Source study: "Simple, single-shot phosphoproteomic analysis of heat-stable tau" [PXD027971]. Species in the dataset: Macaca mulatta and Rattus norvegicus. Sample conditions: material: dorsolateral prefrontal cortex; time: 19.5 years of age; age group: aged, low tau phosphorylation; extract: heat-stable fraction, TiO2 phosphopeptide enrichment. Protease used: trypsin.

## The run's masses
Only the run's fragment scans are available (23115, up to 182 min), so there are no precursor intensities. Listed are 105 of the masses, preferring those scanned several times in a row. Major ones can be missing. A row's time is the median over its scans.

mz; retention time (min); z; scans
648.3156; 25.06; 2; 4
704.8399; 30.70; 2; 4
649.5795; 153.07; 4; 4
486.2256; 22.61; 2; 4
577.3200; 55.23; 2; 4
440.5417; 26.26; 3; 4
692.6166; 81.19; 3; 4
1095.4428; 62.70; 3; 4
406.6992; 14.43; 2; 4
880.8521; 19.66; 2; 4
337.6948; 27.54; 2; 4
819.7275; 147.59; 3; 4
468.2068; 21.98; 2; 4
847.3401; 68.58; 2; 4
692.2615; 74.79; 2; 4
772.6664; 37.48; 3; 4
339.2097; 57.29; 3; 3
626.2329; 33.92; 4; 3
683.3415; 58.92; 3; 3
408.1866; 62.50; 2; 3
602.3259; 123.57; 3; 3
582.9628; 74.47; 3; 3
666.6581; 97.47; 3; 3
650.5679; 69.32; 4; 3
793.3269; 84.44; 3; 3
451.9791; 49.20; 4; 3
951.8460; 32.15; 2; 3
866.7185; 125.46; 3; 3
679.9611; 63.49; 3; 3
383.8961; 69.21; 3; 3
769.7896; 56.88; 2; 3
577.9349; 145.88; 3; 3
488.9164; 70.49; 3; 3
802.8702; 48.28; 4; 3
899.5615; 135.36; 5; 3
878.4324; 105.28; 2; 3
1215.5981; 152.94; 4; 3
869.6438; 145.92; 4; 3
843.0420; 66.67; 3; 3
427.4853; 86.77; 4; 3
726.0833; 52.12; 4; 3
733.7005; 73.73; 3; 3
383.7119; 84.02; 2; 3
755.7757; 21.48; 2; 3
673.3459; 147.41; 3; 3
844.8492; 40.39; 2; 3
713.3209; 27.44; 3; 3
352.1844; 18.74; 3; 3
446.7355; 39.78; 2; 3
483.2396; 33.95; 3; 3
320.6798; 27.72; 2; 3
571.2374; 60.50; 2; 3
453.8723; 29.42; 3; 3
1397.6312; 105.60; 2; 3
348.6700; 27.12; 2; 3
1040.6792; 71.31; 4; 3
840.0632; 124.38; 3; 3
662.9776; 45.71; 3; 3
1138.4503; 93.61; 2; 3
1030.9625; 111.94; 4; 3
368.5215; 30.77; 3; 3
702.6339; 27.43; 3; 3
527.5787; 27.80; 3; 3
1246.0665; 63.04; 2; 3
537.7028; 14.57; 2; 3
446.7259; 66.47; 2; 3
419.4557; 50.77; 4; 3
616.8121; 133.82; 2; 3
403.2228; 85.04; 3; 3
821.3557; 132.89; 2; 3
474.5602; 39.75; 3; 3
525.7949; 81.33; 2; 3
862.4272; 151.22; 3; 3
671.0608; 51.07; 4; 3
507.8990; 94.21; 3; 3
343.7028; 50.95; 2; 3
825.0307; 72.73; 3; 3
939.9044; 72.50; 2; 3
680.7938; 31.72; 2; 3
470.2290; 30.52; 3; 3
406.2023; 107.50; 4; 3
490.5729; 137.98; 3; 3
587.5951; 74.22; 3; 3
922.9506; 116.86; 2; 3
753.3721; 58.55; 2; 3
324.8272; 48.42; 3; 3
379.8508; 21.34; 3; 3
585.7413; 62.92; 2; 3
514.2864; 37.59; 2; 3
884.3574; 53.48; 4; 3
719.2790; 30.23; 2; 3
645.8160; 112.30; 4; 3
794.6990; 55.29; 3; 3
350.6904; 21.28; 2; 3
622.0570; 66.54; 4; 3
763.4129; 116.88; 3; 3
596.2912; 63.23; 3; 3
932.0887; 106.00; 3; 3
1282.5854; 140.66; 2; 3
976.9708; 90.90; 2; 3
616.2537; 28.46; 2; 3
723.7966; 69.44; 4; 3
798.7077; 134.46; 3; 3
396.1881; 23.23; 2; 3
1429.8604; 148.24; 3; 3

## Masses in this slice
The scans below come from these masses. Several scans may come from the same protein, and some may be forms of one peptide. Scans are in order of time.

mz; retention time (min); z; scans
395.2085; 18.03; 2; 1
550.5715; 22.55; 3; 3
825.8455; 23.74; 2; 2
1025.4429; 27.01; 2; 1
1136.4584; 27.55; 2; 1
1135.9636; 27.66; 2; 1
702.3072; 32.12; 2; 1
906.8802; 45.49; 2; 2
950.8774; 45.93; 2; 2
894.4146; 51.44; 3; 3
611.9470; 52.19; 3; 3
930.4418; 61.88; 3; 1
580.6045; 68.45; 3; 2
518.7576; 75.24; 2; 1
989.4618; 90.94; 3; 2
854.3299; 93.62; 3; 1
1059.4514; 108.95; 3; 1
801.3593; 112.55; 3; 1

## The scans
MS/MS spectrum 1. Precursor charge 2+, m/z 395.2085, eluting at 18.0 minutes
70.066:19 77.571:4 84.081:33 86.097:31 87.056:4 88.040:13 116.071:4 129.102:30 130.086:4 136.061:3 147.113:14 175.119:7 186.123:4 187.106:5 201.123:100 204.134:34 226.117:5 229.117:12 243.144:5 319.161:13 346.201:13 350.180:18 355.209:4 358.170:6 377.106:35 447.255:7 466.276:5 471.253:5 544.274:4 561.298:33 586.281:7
Interpretation: DLNKDGK
Chance of being right: 0.98
From: Reticulocalbin-1 (RCN1, H9EU26)
Fragment ions: 147.113 [y(1)]; 204.134 [y(2)]; 319.161 [y(3)]; 447.255 [y(4)]; 561.298 [y(5)]; 229.117 [b(2)]; 471.253 [b(4)]; 586.281 [b(5)]; 129.102 [y(1)-18]; 130.086 [y(1)-17]; 186.123 [y(2)-18]; 187.106 [y(2)-17]; 544.274 [y(5)-17]; 88.040 [a(1)]; 201.123 [a(2)]; 243.144 [int NK]; 358.170 [int NKD]; 84.081 [immonium K-17]; 86.097 [immonium L/I]; 87.056 [immonium N]

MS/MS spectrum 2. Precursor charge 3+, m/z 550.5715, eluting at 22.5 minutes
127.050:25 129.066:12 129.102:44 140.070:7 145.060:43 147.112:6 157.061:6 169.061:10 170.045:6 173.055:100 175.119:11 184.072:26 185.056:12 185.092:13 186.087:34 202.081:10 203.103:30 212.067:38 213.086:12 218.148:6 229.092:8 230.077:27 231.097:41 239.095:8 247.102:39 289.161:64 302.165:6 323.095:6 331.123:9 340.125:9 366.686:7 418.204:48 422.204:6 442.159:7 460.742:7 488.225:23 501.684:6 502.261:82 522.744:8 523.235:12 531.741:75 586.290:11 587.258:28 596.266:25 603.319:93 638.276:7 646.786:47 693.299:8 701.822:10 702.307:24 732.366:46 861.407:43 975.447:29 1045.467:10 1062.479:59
Interpretation: DGGQTESNEEGKENR
Chance of being right: 0.99
From: UBA domain-containing protein (EGK_01352, G7MDT8)
Fragment ions: 175.119 [y(1)]; 289.161 [y(2)]; 418.204 [y(3)]; 603.319 [y(5)]; 302.165 [y(5)^2]; 732.366 [y(6)]; 366.686 [y(6)^2]; 861.407 [y(7)]; 975.447 [y(8)]; 488.225 [y(8)^2]; 1062.479 [y(9)]; 531.741 [y(9)^2]; 596.266 [y(10)^2]; 646.786 [y(11)^2]; 173.055 [b(2)]; 230.077 [b(3)]; 586.290 [y(5)-17]; 422.204 [y(7)-18^2]; 1045.467 [y(9)-17]; 522.744 [y(9)-18^2]; 523.235 [y(9)-17^2]; 587.258 [y(10)-18^2]; 638.276 [y(11)-17^2]; 701.822 [y(12)-18^2]; 702.307 [y(12)-17^2]; 212.067 [b(3)-18]; 340.125 [b(4)-18]; 442.159 [b(5)-17]; 145.060 [a(2)]; 202.081 [a(3)]; 186.087 [int GQ]; 203.103 [int TE-28]; 213.086 [int TE-18]; 231.097 [int TE]; 331.123 [int ESN]

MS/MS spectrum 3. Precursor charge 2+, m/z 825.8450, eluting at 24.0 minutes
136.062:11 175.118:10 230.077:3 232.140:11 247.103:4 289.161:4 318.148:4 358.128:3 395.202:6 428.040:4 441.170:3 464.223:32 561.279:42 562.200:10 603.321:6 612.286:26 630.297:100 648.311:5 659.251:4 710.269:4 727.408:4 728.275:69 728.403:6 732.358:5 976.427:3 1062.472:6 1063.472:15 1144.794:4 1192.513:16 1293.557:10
Against scan 2, this peptide measures about 0.98 Da heavier. Shared peaks include scan 2's b(3), y(1), y(2), y(5) and y(6). Shifted by that mass: that scan's y(8) to 976.427, y(9) to 1063.472.
Interpretation: DGGQTESN(+0.98)EEGKENR
Chance of being right: 0.95
From: UBA domain-containing protein (EGK_01352, G7MDT8)
Fragment ions: 175.118 [y(1)]; 289.161 [y(2)]; 603.321 [y(5)]; 732.358 [y(6)]; 976.427 [y(8)]; 1063.472 [y(9)]; 1192.513 [y(10)]; 1293.557 [y(11)]; 230.077 [b(3)]; 441.170 [b(5)-18]

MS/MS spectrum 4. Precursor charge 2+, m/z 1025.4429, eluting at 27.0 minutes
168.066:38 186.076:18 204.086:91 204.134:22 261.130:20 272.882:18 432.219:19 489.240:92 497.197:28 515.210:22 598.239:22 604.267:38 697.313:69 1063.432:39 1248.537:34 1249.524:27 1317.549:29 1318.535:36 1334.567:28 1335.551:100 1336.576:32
Interpretation: GPSGTDTVSGQSNSGNN(+0.98)GNNGK
Chance of being right: 0.85
From: Trinucleotide repeat containing adaptor 6B (EGK_03069, G7N3X3)
Fragment ions: 204.134 [y(2)]; 432.219 [y(4)]; 489.240 [y(5)]; 604.267 [y(6)]; 1063.432 [y(11)]; 1335.551 [y(14)]; 515.210 [b(6)]; 1317.549 [y(14)-18]; 497.197 [b(6)-18]; 598.239 [b(7)-18]; 697.313 [b(8)-18]

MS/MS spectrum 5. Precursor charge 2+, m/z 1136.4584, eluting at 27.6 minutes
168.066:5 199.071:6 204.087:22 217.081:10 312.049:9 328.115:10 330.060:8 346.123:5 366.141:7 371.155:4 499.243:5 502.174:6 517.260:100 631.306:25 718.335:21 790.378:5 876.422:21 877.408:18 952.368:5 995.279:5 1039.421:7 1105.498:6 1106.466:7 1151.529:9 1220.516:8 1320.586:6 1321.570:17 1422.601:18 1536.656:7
Interpretation: DTESSSENTTDNN(+0.98)SASNPGSEK
Chance of being right: 0.65
Next best: DTESSSENTTDN(+0.98)NSASNPGSEK (0.20)
From: Trinucleotide repeat containing adaptor 6B (EGK_03069, G7N3X3)
Fragment ions for the first candidate: 517.260 [y(5)]; 631.306 [y(6)]; 718.335 [y(7)]; 876.422 [y(9)]; 1220.516 [y(12)]; 1321.570 [y(13)]; 1422.601 [y(14)]; 1536.656 [y(15)]; 217.081 [b(2)]; 346.123 [b(3)]; 499.243 [y(5)-18]; 199.071 [b(2)-18]; 328.115 [b(3)-18]; 502.174 [b(5)-18]; 371.155 [int PGSE]

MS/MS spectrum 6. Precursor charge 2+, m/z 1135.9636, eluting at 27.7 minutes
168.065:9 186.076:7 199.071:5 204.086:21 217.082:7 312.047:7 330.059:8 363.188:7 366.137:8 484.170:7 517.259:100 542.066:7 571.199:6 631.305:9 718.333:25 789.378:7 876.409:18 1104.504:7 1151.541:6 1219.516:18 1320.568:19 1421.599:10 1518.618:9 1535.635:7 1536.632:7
Interpretation: DTESSSENTTDNNSASNPGSEK
Chance of being right: 0.99
From: Trinucleotide repeat containing adaptor 6B (EGK_03069, G7N3X3)
Fragment ions: 363.188 [y(3)]; 517.259 [y(5)]; 631.305 [y(6)]; 718.333 [y(7)]; 789.378 [y(8)]; 876.409 [y(9)]; 1104.504 [y(11)]; 1219.516 [y(12)]; 1320.568 [y(13)]; 1421.599 [y(14)]; 1535.635 [y(15)]; 217.082 [b(2)]; 1518.618 [y(15)-17]; 199.071 [b(2)-18]; 1536.632 [y(15) isotope]

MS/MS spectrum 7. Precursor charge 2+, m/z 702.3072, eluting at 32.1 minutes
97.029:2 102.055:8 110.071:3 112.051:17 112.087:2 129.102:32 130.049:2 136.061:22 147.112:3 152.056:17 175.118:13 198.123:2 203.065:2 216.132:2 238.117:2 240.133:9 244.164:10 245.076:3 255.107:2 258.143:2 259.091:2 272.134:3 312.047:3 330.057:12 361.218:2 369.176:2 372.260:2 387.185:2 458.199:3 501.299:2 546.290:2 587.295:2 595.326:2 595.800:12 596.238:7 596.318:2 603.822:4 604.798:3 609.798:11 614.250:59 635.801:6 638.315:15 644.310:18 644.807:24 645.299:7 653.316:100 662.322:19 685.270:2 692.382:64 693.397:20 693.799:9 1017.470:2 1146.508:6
Interpretation: DRGESS(+79.97)PPHSVR
Chance of being right: 0.95
Next best: DRGES(+79.97)SPPHSVR (0.05)
From: Paternally-expressed gene 3 protein (EGK_11120, G7NNX9)
Fragment ions for the first candidate: 175.118 [y(1)]; 361.218 [y(3)]; 595.326 [y(5)]; 692.382 [y(6)]; 272.134 [b(2)]; 458.199 [b(4)]; 595.800 [y(11)-98^2]; 255.107 [b(2)-17]; 614.250 [b(6)-98]; 653.316 [prec-98^2]; 102.055 [immonium E]; 110.071 [immonium H]; 112.087 [immonium R-17]

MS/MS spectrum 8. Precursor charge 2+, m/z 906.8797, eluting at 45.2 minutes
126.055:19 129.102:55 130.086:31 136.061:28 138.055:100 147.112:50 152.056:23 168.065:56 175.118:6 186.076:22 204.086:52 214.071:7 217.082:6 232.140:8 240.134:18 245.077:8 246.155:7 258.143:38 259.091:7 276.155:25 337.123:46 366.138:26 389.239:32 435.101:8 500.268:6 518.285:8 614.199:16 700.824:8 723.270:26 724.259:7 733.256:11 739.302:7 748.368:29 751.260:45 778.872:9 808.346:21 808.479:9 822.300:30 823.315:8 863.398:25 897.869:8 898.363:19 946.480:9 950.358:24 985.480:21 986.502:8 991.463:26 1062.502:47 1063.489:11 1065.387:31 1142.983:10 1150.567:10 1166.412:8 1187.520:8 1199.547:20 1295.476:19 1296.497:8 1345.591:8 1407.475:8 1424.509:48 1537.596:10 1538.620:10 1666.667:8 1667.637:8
Interpretation: (-17.03)-QGEDNSHAQDTEELEK
Chance of being right: 0.99
From: Lysine-rich CEACAM1 co-isolated protein (EGK_19149, G7MZT8)
Fragment ions: 147.112 [y(1)]; 276.155 [y(2)]; 389.239 [y(3)]; 518.285 [y(4)]; 748.368 [y(6)]; 863.398 [y(7)]; 991.463 [y(8)]; 1062.502 [y(9)]; 1199.547 [y(10)]; 700.824 [y(12)^2]; 614.199 [b(6)]; 751.260 [b(7)]; 822.300 [b(8)]; 950.358 [b(9)]; 1065.387 [b(10)]; 1166.412 [b(11)]; 1295.476 [b(12)]; 1424.509 [b(13)]; 1537.596 [b(14)]; 1666.667 [b(15)]; 129.102 [y(1)-18]; 130.086 [y(1)-17]; 258.143 [y(2)-18]; 500.268 [y(4)-18]; 733.256 [b(7)-18]; 1407.475 [b(13)-17]; 723.270 [a(7)]; 897.869 [prec-18^2]; 898.363 [prec-17^2]; 217.082 [int DT]; 245.077 [int ED]; 259.091 [int EE]

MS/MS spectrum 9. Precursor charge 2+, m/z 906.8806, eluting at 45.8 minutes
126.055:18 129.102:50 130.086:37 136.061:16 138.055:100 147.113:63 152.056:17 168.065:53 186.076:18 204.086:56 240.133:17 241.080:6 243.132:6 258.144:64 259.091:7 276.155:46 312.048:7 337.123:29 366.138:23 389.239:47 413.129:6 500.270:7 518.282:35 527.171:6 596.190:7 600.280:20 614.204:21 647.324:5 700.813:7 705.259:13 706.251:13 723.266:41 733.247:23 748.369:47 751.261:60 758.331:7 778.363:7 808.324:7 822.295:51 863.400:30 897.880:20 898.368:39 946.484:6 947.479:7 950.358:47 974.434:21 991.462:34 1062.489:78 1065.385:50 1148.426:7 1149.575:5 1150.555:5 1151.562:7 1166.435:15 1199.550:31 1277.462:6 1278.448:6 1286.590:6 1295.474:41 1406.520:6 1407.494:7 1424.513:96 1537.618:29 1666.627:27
The same precursor as scan 8. Recurring here: scan 8's y(3), y(4), y(6), y(7), y(8), y(9), y(10) and y(12)^2.
Interpretation: (-17.03)-QGEDNSHAQDTEELEK
Chance of being right: 0.99
From: Lysine-rich CEACAM1 co-isolated protein (EGK_19149, G7MZT8)
Fragment ions: 147.113 [y(1)]; 276.155 [y(2)]; 389.239 [y(3)]; 518.282 [y(4)]; 647.324 [y(5)]; 748.369 [y(6)]; 863.400 [y(7)]; 991.462 [y(8)]; 1062.489 [y(9)]; 1199.550 [y(10)]; 600.280 [y(10)^2]; 1286.590 [y(11)]; 700.813 [y(12)^2]; 758.331 [y(13)^2]; 413.129 [b(4)]; 527.171 [b(5)]; 614.204 [b(6)]; 751.261 [b(7)]; 822.295 [b(8)]; 950.358 [b(9)]; 1065.385 [b(10)]; 1166.435 [b(11)]; 1295.474 [b(12)]; 1424.513 [b(13)]; 1537.618 [b(14)]; 1666.627 [b(15)]; 129.102 [y(1)-18]; 130.086 [y(1)-17]; 258.144 [y(2)-18]; 500.270 [y(4)-18]; 974.434 [y(8)-17]; 596.190 [b(6)-18]; 733.247 [b(7)-18]; 1148.426 [b(11)-18]; 1277.462 [b(12)-18]; 1278.448 [b(12)-17]; 1406.520 [b(13)-18]; 1407.494 [b(13)-17]; 723.266 [a(7)]; 897.880 [prec-18^2]; 898.368 [prec-17^2]; 241.080 [int EE-18]; 243.132 [int EL]; 259.091 [int EE]

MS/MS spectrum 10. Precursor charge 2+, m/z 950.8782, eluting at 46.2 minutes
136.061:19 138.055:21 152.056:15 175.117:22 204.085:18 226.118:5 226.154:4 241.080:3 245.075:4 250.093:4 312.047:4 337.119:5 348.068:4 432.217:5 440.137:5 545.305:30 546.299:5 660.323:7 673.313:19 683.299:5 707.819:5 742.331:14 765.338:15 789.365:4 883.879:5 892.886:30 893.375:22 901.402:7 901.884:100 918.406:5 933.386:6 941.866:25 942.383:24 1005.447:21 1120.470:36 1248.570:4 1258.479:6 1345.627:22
Interpretation: none found

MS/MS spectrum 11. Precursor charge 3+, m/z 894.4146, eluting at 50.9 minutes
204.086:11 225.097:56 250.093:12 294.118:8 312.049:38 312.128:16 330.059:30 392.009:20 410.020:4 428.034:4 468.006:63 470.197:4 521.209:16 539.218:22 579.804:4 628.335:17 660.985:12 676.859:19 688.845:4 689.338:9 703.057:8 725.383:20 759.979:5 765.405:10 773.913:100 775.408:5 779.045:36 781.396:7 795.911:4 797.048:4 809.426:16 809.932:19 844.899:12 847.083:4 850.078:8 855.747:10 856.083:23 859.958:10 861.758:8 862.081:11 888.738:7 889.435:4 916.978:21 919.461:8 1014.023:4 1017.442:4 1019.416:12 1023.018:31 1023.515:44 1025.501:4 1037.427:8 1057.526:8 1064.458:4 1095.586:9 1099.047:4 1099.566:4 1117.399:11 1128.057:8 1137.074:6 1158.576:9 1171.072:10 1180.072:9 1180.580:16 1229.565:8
Interpretation: SHSGTS(+79.97)PDNTAPPPPPPRPQPSHSR
Chance of being right: 0.99
From: RalBP1-associated Eps domain-containing protein 1 isoform a (REPS1, G7MQ88)
Fragment ions: 579.804 [y(10)^2]; 628.335 [y(11)^2]; 676.859 [y(12)^2]; 725.383 [y(13)^2]; 773.913 [y(14)^2]; 809.426 [y(15)^2]; 859.958 [y(16)^2]; 916.978 [y(17)^2]; 1023.018 [y(19)^2]; 225.097 [b(2)]; 312.128 [b(3)]; 470.197 [b(5)]; 765.405 [y(14)-17^2]; 1014.023 [y(19)-18^2]; 1057.526 [y(20)-98^2]; 1180.072 [y(23)-98^2]; 294.118 [b(3)-18]; 539.218 [b(6)-98]; 1037.427 [b(11)-98]; 1117.399 [b(11)-18]; 861.758 [prec-98^3]; 888.738 [prec-17^3]; 809.932 [y(15)^2 isotope]; 1023.515 [y(19)^2 isotope]; 1180.580 [y(23)-98^2 isotope]

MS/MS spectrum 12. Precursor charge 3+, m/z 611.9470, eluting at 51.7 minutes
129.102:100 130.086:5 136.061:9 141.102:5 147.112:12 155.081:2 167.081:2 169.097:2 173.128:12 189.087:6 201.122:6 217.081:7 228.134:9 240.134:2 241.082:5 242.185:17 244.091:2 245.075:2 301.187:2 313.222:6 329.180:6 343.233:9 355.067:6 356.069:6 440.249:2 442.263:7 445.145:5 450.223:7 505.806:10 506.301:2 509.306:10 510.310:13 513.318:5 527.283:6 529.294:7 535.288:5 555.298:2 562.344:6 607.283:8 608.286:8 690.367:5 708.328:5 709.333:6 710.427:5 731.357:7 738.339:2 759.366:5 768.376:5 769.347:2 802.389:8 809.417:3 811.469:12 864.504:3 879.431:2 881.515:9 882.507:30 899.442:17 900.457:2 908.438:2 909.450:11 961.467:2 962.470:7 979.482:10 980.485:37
Interpretation: SSQPS(+79.97)PTAVPASDSPPTK
Chance of being right: 0.60
Next best: SS(+79.97)QPSPTAVPASDSPPTK (0.10); S(+79.97)SQPSPTAVPASDSPPTK (0.10); SSQPSPT(+79.97)AVPASDSPPTK (0.05)
From: MAP7 domain containing 1 (MAP7D1, A0A5F7Z8M9)
Fragment ions for the first candidate: 147.112 [y(1)]; 442.263 [y(4)]; 529.294 [y(5)]; 731.357 [y(7)]; 802.389 [y(8)]; 899.442 [y(9)]; 450.223 [y(9)^2]; 129.102 [y(1)-18]; 130.086 [y(1)-17]; 738.339 [b(8)-98]

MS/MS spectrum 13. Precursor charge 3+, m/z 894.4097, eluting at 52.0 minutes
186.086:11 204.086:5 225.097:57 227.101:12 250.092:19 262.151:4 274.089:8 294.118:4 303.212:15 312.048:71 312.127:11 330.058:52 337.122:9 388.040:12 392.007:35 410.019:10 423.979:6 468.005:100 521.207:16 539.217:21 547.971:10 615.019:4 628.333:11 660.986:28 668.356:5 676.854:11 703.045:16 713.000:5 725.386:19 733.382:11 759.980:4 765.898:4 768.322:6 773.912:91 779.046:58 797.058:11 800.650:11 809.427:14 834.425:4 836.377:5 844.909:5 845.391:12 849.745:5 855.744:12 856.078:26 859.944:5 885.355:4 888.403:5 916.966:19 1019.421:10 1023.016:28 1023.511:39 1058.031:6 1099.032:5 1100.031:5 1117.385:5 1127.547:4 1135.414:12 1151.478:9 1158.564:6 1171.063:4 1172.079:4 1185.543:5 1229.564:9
Same precursor as scan 11. Shared peaks include scan 11's y(11)^2, y(12)^2, y(13)^2, y(14)^2, y(15)^2, y(16)^2, y(17)^2 and y(19)^2.
Interpretation: SHSGTS(+79.97)PDNTAPPPPPPRPQPSHSR
Chance of being right: 0.80
Next best: SHSGT(+79.97)SPDNTAPPPPPPRPQPSHSR (0.05)
From: RalBP1-associated Eps domain-containing protein 1 isoform a (REPS1, G7MQ88)
Fragment ions for the first candidate: 262.151 [y(2)]; 628.333 [y(11)^2]; 676.854 [y(12)^2]; 725.386 [y(13)^2]; 773.912 [y(14)^2]; 809.427 [y(15)^2]; 859.944 [y(16)^2]; 916.966 [y(17)^2]; 1023.016 [y(19)^2]; 1185.543 [y(22)^2]; 225.097 [b(2)]; 312.127 [b(3)]; 1135.414 [b(11)]; 668.356 [y(12)-17^2]; 294.118 [b(3)-18]; 539.217 [b(6)-98]; 1117.385 [b(11)-18]; 888.403 [prec-18^3]; 1023.511 [y(19)^2 isotope]

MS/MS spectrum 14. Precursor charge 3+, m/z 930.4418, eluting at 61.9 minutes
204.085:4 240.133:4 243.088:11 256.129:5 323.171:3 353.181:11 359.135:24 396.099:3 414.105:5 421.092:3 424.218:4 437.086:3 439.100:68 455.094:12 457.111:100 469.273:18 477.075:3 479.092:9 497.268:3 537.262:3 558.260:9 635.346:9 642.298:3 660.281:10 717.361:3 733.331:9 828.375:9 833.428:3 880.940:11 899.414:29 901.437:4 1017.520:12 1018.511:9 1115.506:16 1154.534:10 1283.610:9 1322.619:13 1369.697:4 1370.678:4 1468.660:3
Interpretation: ASDEKEPAAPASPAPSPAPSPTPS(+79.97)PPQK
Chance of being right: 0.90
From: MAP7 domain containing 1 (MAP7D1, A0A5F7Z8M9)
Fragment ions: 469.273 [y(4)]; 733.331 [y(6)]; 1115.506 [y(10)]; 558.260 [y(10)^2]; 1283.610 [y(12)]; 642.298 [y(12)^2]; 660.281 [b(6)]; 828.375 [b(8)]; 899.414 [b(9)]; 1154.534 [b(12)]; 1322.619 [b(14)]; 635.346 [y(6)-98]; 1017.520 [y(10)-98]; 1369.697 [y(14)-98]; 240.133 [int PAA]; 256.129 [int PAS]; 323.171 [int PPQ]; 353.181 [int PASP]; 424.218 [int PASPA]

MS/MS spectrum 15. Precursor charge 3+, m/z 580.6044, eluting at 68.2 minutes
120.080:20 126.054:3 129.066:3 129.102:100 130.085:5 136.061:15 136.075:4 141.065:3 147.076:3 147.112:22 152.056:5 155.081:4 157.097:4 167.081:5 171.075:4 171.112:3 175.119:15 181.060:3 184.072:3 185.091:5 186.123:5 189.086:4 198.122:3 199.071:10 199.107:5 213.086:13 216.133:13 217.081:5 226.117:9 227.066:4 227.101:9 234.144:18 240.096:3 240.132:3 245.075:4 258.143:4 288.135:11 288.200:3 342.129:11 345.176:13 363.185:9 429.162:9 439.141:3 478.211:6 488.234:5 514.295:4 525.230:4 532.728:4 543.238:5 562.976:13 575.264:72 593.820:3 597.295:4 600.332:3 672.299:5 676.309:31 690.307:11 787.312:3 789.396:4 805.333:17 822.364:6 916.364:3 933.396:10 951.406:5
Interpretation: EDSKTFDQLTPDESK
Chance of being right: 0.99
From: Reticulocalbin-1 (RCN1, H9EU26)
Fragment ions: 147.112 [y(1)]; 234.144 [y(2)]; 363.185 [y(3)]; 478.211 [y(4)]; 575.264 [y(5)]; 288.135 [y(5)^2]; 676.309 [y(6)]; 789.396 [y(7)]; 245.075 [b(2)]; 951.406 [b(8)]; 129.102 [y(1)-18]; 130.085 [y(1)-17]; 216.133 [y(2)-18]; 345.176 [y(3)-18]; 227.066 [b(2)-18]; 543.238 [b(5)-18]; 690.307 [b(6)-18]; 805.333 [b(7)-18]; 933.396 [b(8)-18]; 217.081 [a(2)]; 171.112 [int TP-28]; 185.091 [int PD-28]; 199.107 [int TP]; 213.086 [int PD]; 342.129 [int PDE]; 429.162 [int PDES]; 120.080 [immonium F]

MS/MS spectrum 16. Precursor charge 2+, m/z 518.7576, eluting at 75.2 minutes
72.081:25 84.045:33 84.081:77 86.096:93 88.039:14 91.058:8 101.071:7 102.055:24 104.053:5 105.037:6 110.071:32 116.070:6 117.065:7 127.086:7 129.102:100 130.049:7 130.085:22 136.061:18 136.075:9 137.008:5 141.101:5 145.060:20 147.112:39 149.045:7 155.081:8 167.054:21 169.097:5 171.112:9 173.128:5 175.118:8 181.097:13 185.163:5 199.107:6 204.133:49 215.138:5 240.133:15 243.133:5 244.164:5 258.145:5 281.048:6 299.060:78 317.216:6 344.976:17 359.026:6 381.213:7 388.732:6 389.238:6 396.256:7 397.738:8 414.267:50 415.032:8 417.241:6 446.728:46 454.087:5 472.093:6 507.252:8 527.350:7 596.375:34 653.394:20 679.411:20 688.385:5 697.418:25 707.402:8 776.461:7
Interpretation: SGPTS(+79.97)LPLGK
Chance of being right: 0.95
Next best: SGPT(+79.97)SLPLGK (0.05)
From: Brain enriched myelin associated protein 1 (EGK_02280, G7N4H9)
Fragment ions for the first candidate: 147.112 [y(1)]; 204.133 [y(2)]; 317.216 [y(3)]; 414.267 [y(4)]; 527.350 [y(5)]; 446.728 [y(8)^2]; 145.060 [b(2)]; 129.102 [y(1)-18]; 130.085 [y(1)-17]; 396.256 [y(4)-18]; 596.375 [y(6)-98]; 697.418 [y(7)-98]; 397.738 [y(8)-98^2]; 117.065 [a(2)]; 84.081 [immonium K-17]; 86.096 [immonium L/I]

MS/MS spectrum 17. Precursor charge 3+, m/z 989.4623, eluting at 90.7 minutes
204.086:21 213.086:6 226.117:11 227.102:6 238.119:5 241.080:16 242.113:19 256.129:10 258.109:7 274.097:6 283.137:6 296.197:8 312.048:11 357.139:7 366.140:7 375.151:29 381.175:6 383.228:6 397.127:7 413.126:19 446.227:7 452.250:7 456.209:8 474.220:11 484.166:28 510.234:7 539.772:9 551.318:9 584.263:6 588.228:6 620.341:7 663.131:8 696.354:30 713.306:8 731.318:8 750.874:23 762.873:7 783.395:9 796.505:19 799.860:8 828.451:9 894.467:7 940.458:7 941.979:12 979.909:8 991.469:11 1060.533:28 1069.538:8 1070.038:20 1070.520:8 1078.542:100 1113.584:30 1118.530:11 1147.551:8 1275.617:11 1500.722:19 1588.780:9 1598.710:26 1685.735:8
Interpretation: TSADVQEPASPVVSPQQS(+79.97)PPTSPHTWR
Chance of being right: 0.90
From: RalBP1-associated Eps domain-containing protein 1 isoform a (REPS1, G7MQ88)
Fragment ions: 696.354 [y(5)]; 783.395 [y(6)]; 1078.542 [y(9)]; 539.772 [y(9)^2]; 1598.710 [y(13)]; 799.860 [y(13)^2]; 1685.735 [y(14)]; 1118.530 [y(20)^2]; 375.151 [b(4)]; 474.220 [b(5)]; 731.318 [b(7)]; 1060.533 [y(9)-18]; 1275.617 [y(11)-98]; 1500.722 [y(13)-98]; 750.874 [y(13)-98^2]; 941.979 [y(17)-98^2]; 1069.538 [y(20)-98^2]; 242.113 [b(3)-18]; 357.139 [b(4)-18]; 456.209 [b(5)-18]; 584.263 [b(6)-18]; 713.306 [b(7)-18]; 446.227 [a(5)]; 226.117 [int PQ]; 227.102 [int EP]; 238.119 [int PAS-18]; 256.129 [int PAS]; 258.109 [int QE]; 296.197 [int PVV]; 383.228 [int SPVV]; 452.250 [int PASPV]; 551.318 [int PASPVV]; 1070.038 [y(20)-98^2 isotope]

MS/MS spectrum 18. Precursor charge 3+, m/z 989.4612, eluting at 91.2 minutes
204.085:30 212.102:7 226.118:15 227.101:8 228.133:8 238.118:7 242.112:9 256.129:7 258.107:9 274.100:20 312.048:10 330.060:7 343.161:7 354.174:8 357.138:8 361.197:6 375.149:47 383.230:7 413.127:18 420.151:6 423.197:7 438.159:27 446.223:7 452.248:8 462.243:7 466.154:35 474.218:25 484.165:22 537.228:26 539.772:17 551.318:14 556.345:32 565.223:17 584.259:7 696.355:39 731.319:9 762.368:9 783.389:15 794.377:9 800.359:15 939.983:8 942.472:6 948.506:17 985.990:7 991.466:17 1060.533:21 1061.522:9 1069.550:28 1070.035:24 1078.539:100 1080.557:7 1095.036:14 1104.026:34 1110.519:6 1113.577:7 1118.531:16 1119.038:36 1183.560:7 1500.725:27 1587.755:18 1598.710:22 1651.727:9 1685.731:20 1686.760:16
Same precursor as scan 17. The peaks in common include that scan's b(7), y(5), y(6), y(9), y(9)^2, y(13), y(14) and y(20)^2.
Interpretation: TSADVQEPASPVVSPQQS(+79.97)PPTSPHTWR
Chance of being right: 0.90
From: RalBP1-associated Eps domain-containing protein 1 isoform a (REPS1, G7MQ88)
Fragment ions: 361.197 [y(2)]; 462.243 [y(3)]; 696.355 [y(5)]; 783.389 [y(6)]; 1078.539 [y(9)]; 539.772 [y(9)^2]; 1598.710 [y(13)]; 1685.731 [y(14)]; 1118.531 [y(20)^2]; 375.149 [b(4)]; 474.218 [b(5)]; 731.319 [b(7)]; 1060.533 [y(9)-18]; 1061.522 [y(9)-17]; 1500.725 [y(13)-98]; 1587.755 [y(14)-98]; 794.377 [y(14)-98^2]; 1069.550 [y(20)-98^2]; 242.112 [b(3)-18]; 357.138 [b(4)-18]; 584.259 [b(6)-18]; 446.223 [a(5)]; 226.118 [int PQ]; 227.101 [int EP]; 228.133 [int VQ]; 238.118 [int PAS-18]; 256.129 [int PAS]; 258.107 [int QE]; 274.100 [int SAD]; 343.161 [int DVQ]; 354.174 [int PQQ]; 383.230 [int SPVV]; 423.197 [int TSPH]; 452.248 [int PASPV]; 551.318 [int PASPVV]; 1119.038 [y(20)^2 isotope]

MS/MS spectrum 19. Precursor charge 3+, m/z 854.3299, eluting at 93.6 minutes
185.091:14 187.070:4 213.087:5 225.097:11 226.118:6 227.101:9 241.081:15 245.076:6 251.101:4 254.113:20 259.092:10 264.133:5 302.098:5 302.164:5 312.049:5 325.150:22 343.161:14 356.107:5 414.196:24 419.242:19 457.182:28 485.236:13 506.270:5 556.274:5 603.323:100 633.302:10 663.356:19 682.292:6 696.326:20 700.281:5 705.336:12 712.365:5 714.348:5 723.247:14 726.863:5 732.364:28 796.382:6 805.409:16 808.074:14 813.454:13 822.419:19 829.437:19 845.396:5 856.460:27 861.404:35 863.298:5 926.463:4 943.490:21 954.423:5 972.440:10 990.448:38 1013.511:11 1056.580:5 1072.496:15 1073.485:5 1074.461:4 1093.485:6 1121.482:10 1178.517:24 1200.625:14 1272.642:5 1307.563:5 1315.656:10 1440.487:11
Interpretation: HSS(+79.97)YPAGTEEDEGMEEEPSPFR
Chance of being right: 0.90
Next best: HS(+79.97)SYPAGTEEDEGMEEEPSPFR (0.05)
From: Bcl2 antagonist of cell death (EGK_06063, G7NCI9)
Fragment ions for the first candidate: 419.242 [y(3)]; 506.270 [y(4)]; 603.323 [y(5)]; 302.164 [y(5)^2]; 732.364 [y(6)]; 861.404 [y(7)]; 990.448 [y(8)]; 1121.482 [y(9)]; 1178.517 [y(10)]; 1307.563 [y(11)]; 225.097 [b(2)]; 723.247 [b(6)]; 1440.487 [b(13)]; 714.348 [y(6)-18]; 972.440 [y(8)-18]; 457.182 [b(4)-98]; 682.292 [b(7)-98]; 863.298 [b(8)-18]; 185.091 [int PS]; 187.070 [int EG]; 226.118 [int PAG]; 227.101 [int EP]; 241.081 [int EE-18]; 245.076 [int ED]; 259.092 [int EE]; 302.098 [int DEG]

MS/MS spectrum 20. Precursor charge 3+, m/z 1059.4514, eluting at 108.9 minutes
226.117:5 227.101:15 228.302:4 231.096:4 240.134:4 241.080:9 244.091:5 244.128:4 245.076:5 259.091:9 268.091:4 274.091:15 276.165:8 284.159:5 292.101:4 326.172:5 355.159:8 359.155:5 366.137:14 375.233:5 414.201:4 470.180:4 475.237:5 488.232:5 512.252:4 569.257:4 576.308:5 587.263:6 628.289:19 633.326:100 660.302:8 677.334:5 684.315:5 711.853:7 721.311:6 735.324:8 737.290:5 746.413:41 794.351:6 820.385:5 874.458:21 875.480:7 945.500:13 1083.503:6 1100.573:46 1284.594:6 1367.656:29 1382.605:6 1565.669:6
Interpretation: FASGNTVADGYSSSDSFTS(+79.97)DPEQIGSNVTR
Chance of being right: 0.65
From: RalBP1-associated Eps domain-containing protein 1 isoform a (REPS1, G7MQ88), if the peptide is right
Fragment ions: 276.165 [y(2)]; 375.233 [y(3)]; 576.308 [y(5)]; 633.326 [y(6)]; 746.413 [y(7)]; 874.458 [y(8)]; 1100.573 [y(10)]; 1382.605 [y(12)]; 677.334 [b(7)]; 1284.594 [y(12)-98]; 660.302 [b(7)-17]; 227.101 [int PE]; 244.091 [int ADG]; 355.159 [int PEQ]

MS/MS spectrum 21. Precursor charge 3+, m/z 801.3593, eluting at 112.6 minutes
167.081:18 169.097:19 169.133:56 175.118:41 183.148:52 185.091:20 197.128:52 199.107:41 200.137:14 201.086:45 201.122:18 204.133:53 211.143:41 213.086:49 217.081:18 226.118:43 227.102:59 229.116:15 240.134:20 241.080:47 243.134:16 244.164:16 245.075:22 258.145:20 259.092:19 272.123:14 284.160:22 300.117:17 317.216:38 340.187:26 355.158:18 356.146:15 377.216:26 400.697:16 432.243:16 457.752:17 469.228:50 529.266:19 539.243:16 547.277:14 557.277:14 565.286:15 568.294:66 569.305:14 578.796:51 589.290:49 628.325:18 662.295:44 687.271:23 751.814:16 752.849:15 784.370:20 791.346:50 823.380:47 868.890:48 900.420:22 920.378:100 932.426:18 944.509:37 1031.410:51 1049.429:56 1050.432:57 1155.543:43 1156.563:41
Interpretation: VPLEEPPLS(+79.97)PDVEEEDDDLGK
Chance of being right: 0.99
From: Anion exchange protein (SLC4A3, I2CUS0)
Fragment ions: 204.133 [y(2)]; 317.216 [y(3)]; 432.243 [y(4)]; 547.277 [y(5)]; 662.295 [y(6)]; 791.346 [y(7)]; 920.378 [y(8)]; 1049.429 [y(9)]; 197.128 [b(2)]; 568.294 [b(5)]; 529.266 [y(5)-18]; 1031.410 [y(9)-18]; 868.890 [y(16)-98^2]; 944.509 [b(9)-98]; 169.133 [a(2)]; 340.187 [int PLE]; 356.146 [int EEP]; 469.228 [int PLEE]; 687.271 [int PPLS(+79.97)PD]; 1050.432 [y(9) isotope]

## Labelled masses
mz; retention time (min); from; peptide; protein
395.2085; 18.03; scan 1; DLNKDGK; RCN1
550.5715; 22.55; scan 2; DGGQTESNEEGKENR; UBA domain-containing protein (G7MDT8)
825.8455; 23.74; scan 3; DGGQTESN(+0.98)EEGKENR; UBA domain-containing protein (G7MDT8)
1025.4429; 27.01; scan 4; GPSGTDTVSGQSNSGNN(+0.98)GNNGK; Trinucleotide repeat containing adaptor 6B (G7N3X3)
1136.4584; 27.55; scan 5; DTESSSENTTDNN(+0.98)SASNPGSEK (site uncertain); Trinucleotide repeat containing adaptor 6B (G7N3X3)
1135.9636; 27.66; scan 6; DTESSSENTTDNNSASNPGSEK; Trinucleotide repeat containing adaptor 6B (G7N3X3)
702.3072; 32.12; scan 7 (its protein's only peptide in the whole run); DRGESS(+79.97)PPHSVR (site uncertain); Paternally-expressed gene 3 protein (G7NNX9) (rests on one peptide)
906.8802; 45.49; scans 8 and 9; (-17.03)-QGEDNSHAQDTEELEK; Lysine-rich CEACAM1 co-isolated protein (G7MZT8)
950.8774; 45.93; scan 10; unlabelled; -
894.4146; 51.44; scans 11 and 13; SHSGTS(+79.97)PDNTAPPPPPPRPQPSHSR; REPS1
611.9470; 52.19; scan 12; SSQPS(+79.97)PTAVPASDSPPTK (site uncertain); MAP7D1
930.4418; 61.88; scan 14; ASDEKEPAAPASPAPSPAPSPTPS(+79.97)PPQK; MAP7D1
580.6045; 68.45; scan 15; EDSKTFDQLTPDESK; RCN1
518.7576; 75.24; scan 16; SGPTS(+79.97)LPLGK (site uncertain); Brain enriched myelin associated protein 1 (G7N4H9)
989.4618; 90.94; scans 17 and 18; TSADVQEPASPVVSPQQS(+79.97)PPTSPHTWR; REPS1
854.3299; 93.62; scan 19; HSS(+79.97)YPAGTEEDEGMEEEPSPFR (site uncertain); Bcl2 antagonist of cell death (G7NCI9)
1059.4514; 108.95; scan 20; FASGNTVADGYSSSDSFTS(+79.97)DPEQIGSNVTR (uncertain); REPS1, if the peptide is right
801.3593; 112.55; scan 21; VPLEEPPLS(+79.97)PDVEEEDDDLGK; SLC4A3

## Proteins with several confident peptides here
- Scans 1 and 15: 2 peptides of Reticulocalbin-1 (RCN1, H9EU26). These scans cover residues 67-81 and 257-263 of its 331 residues.
- Scans 4, 5 and 6: 2 peptides of Trinucleotide repeat containing adaptor 6B (EGK_03069, G7N3X3). These scans cover residues 221-242 and 444-465 of its 1846 residues.
- Scans 11, 13, 17 and 18: 2 peptides of RalBP1-associated Eps domain-containing protein 1 isoform a (REPS1, G7MQ88). These scans cover residues 153-179 and 535-559 of its 796 residues. Scan 20 may belong here too.
- Scans 12 and 14: 2 peptides of MAP7 domain containing 1 (MAP7D1, A0A5F7Z8M9). These scans cover residues 112-129 and 533-560 of its 841 residues.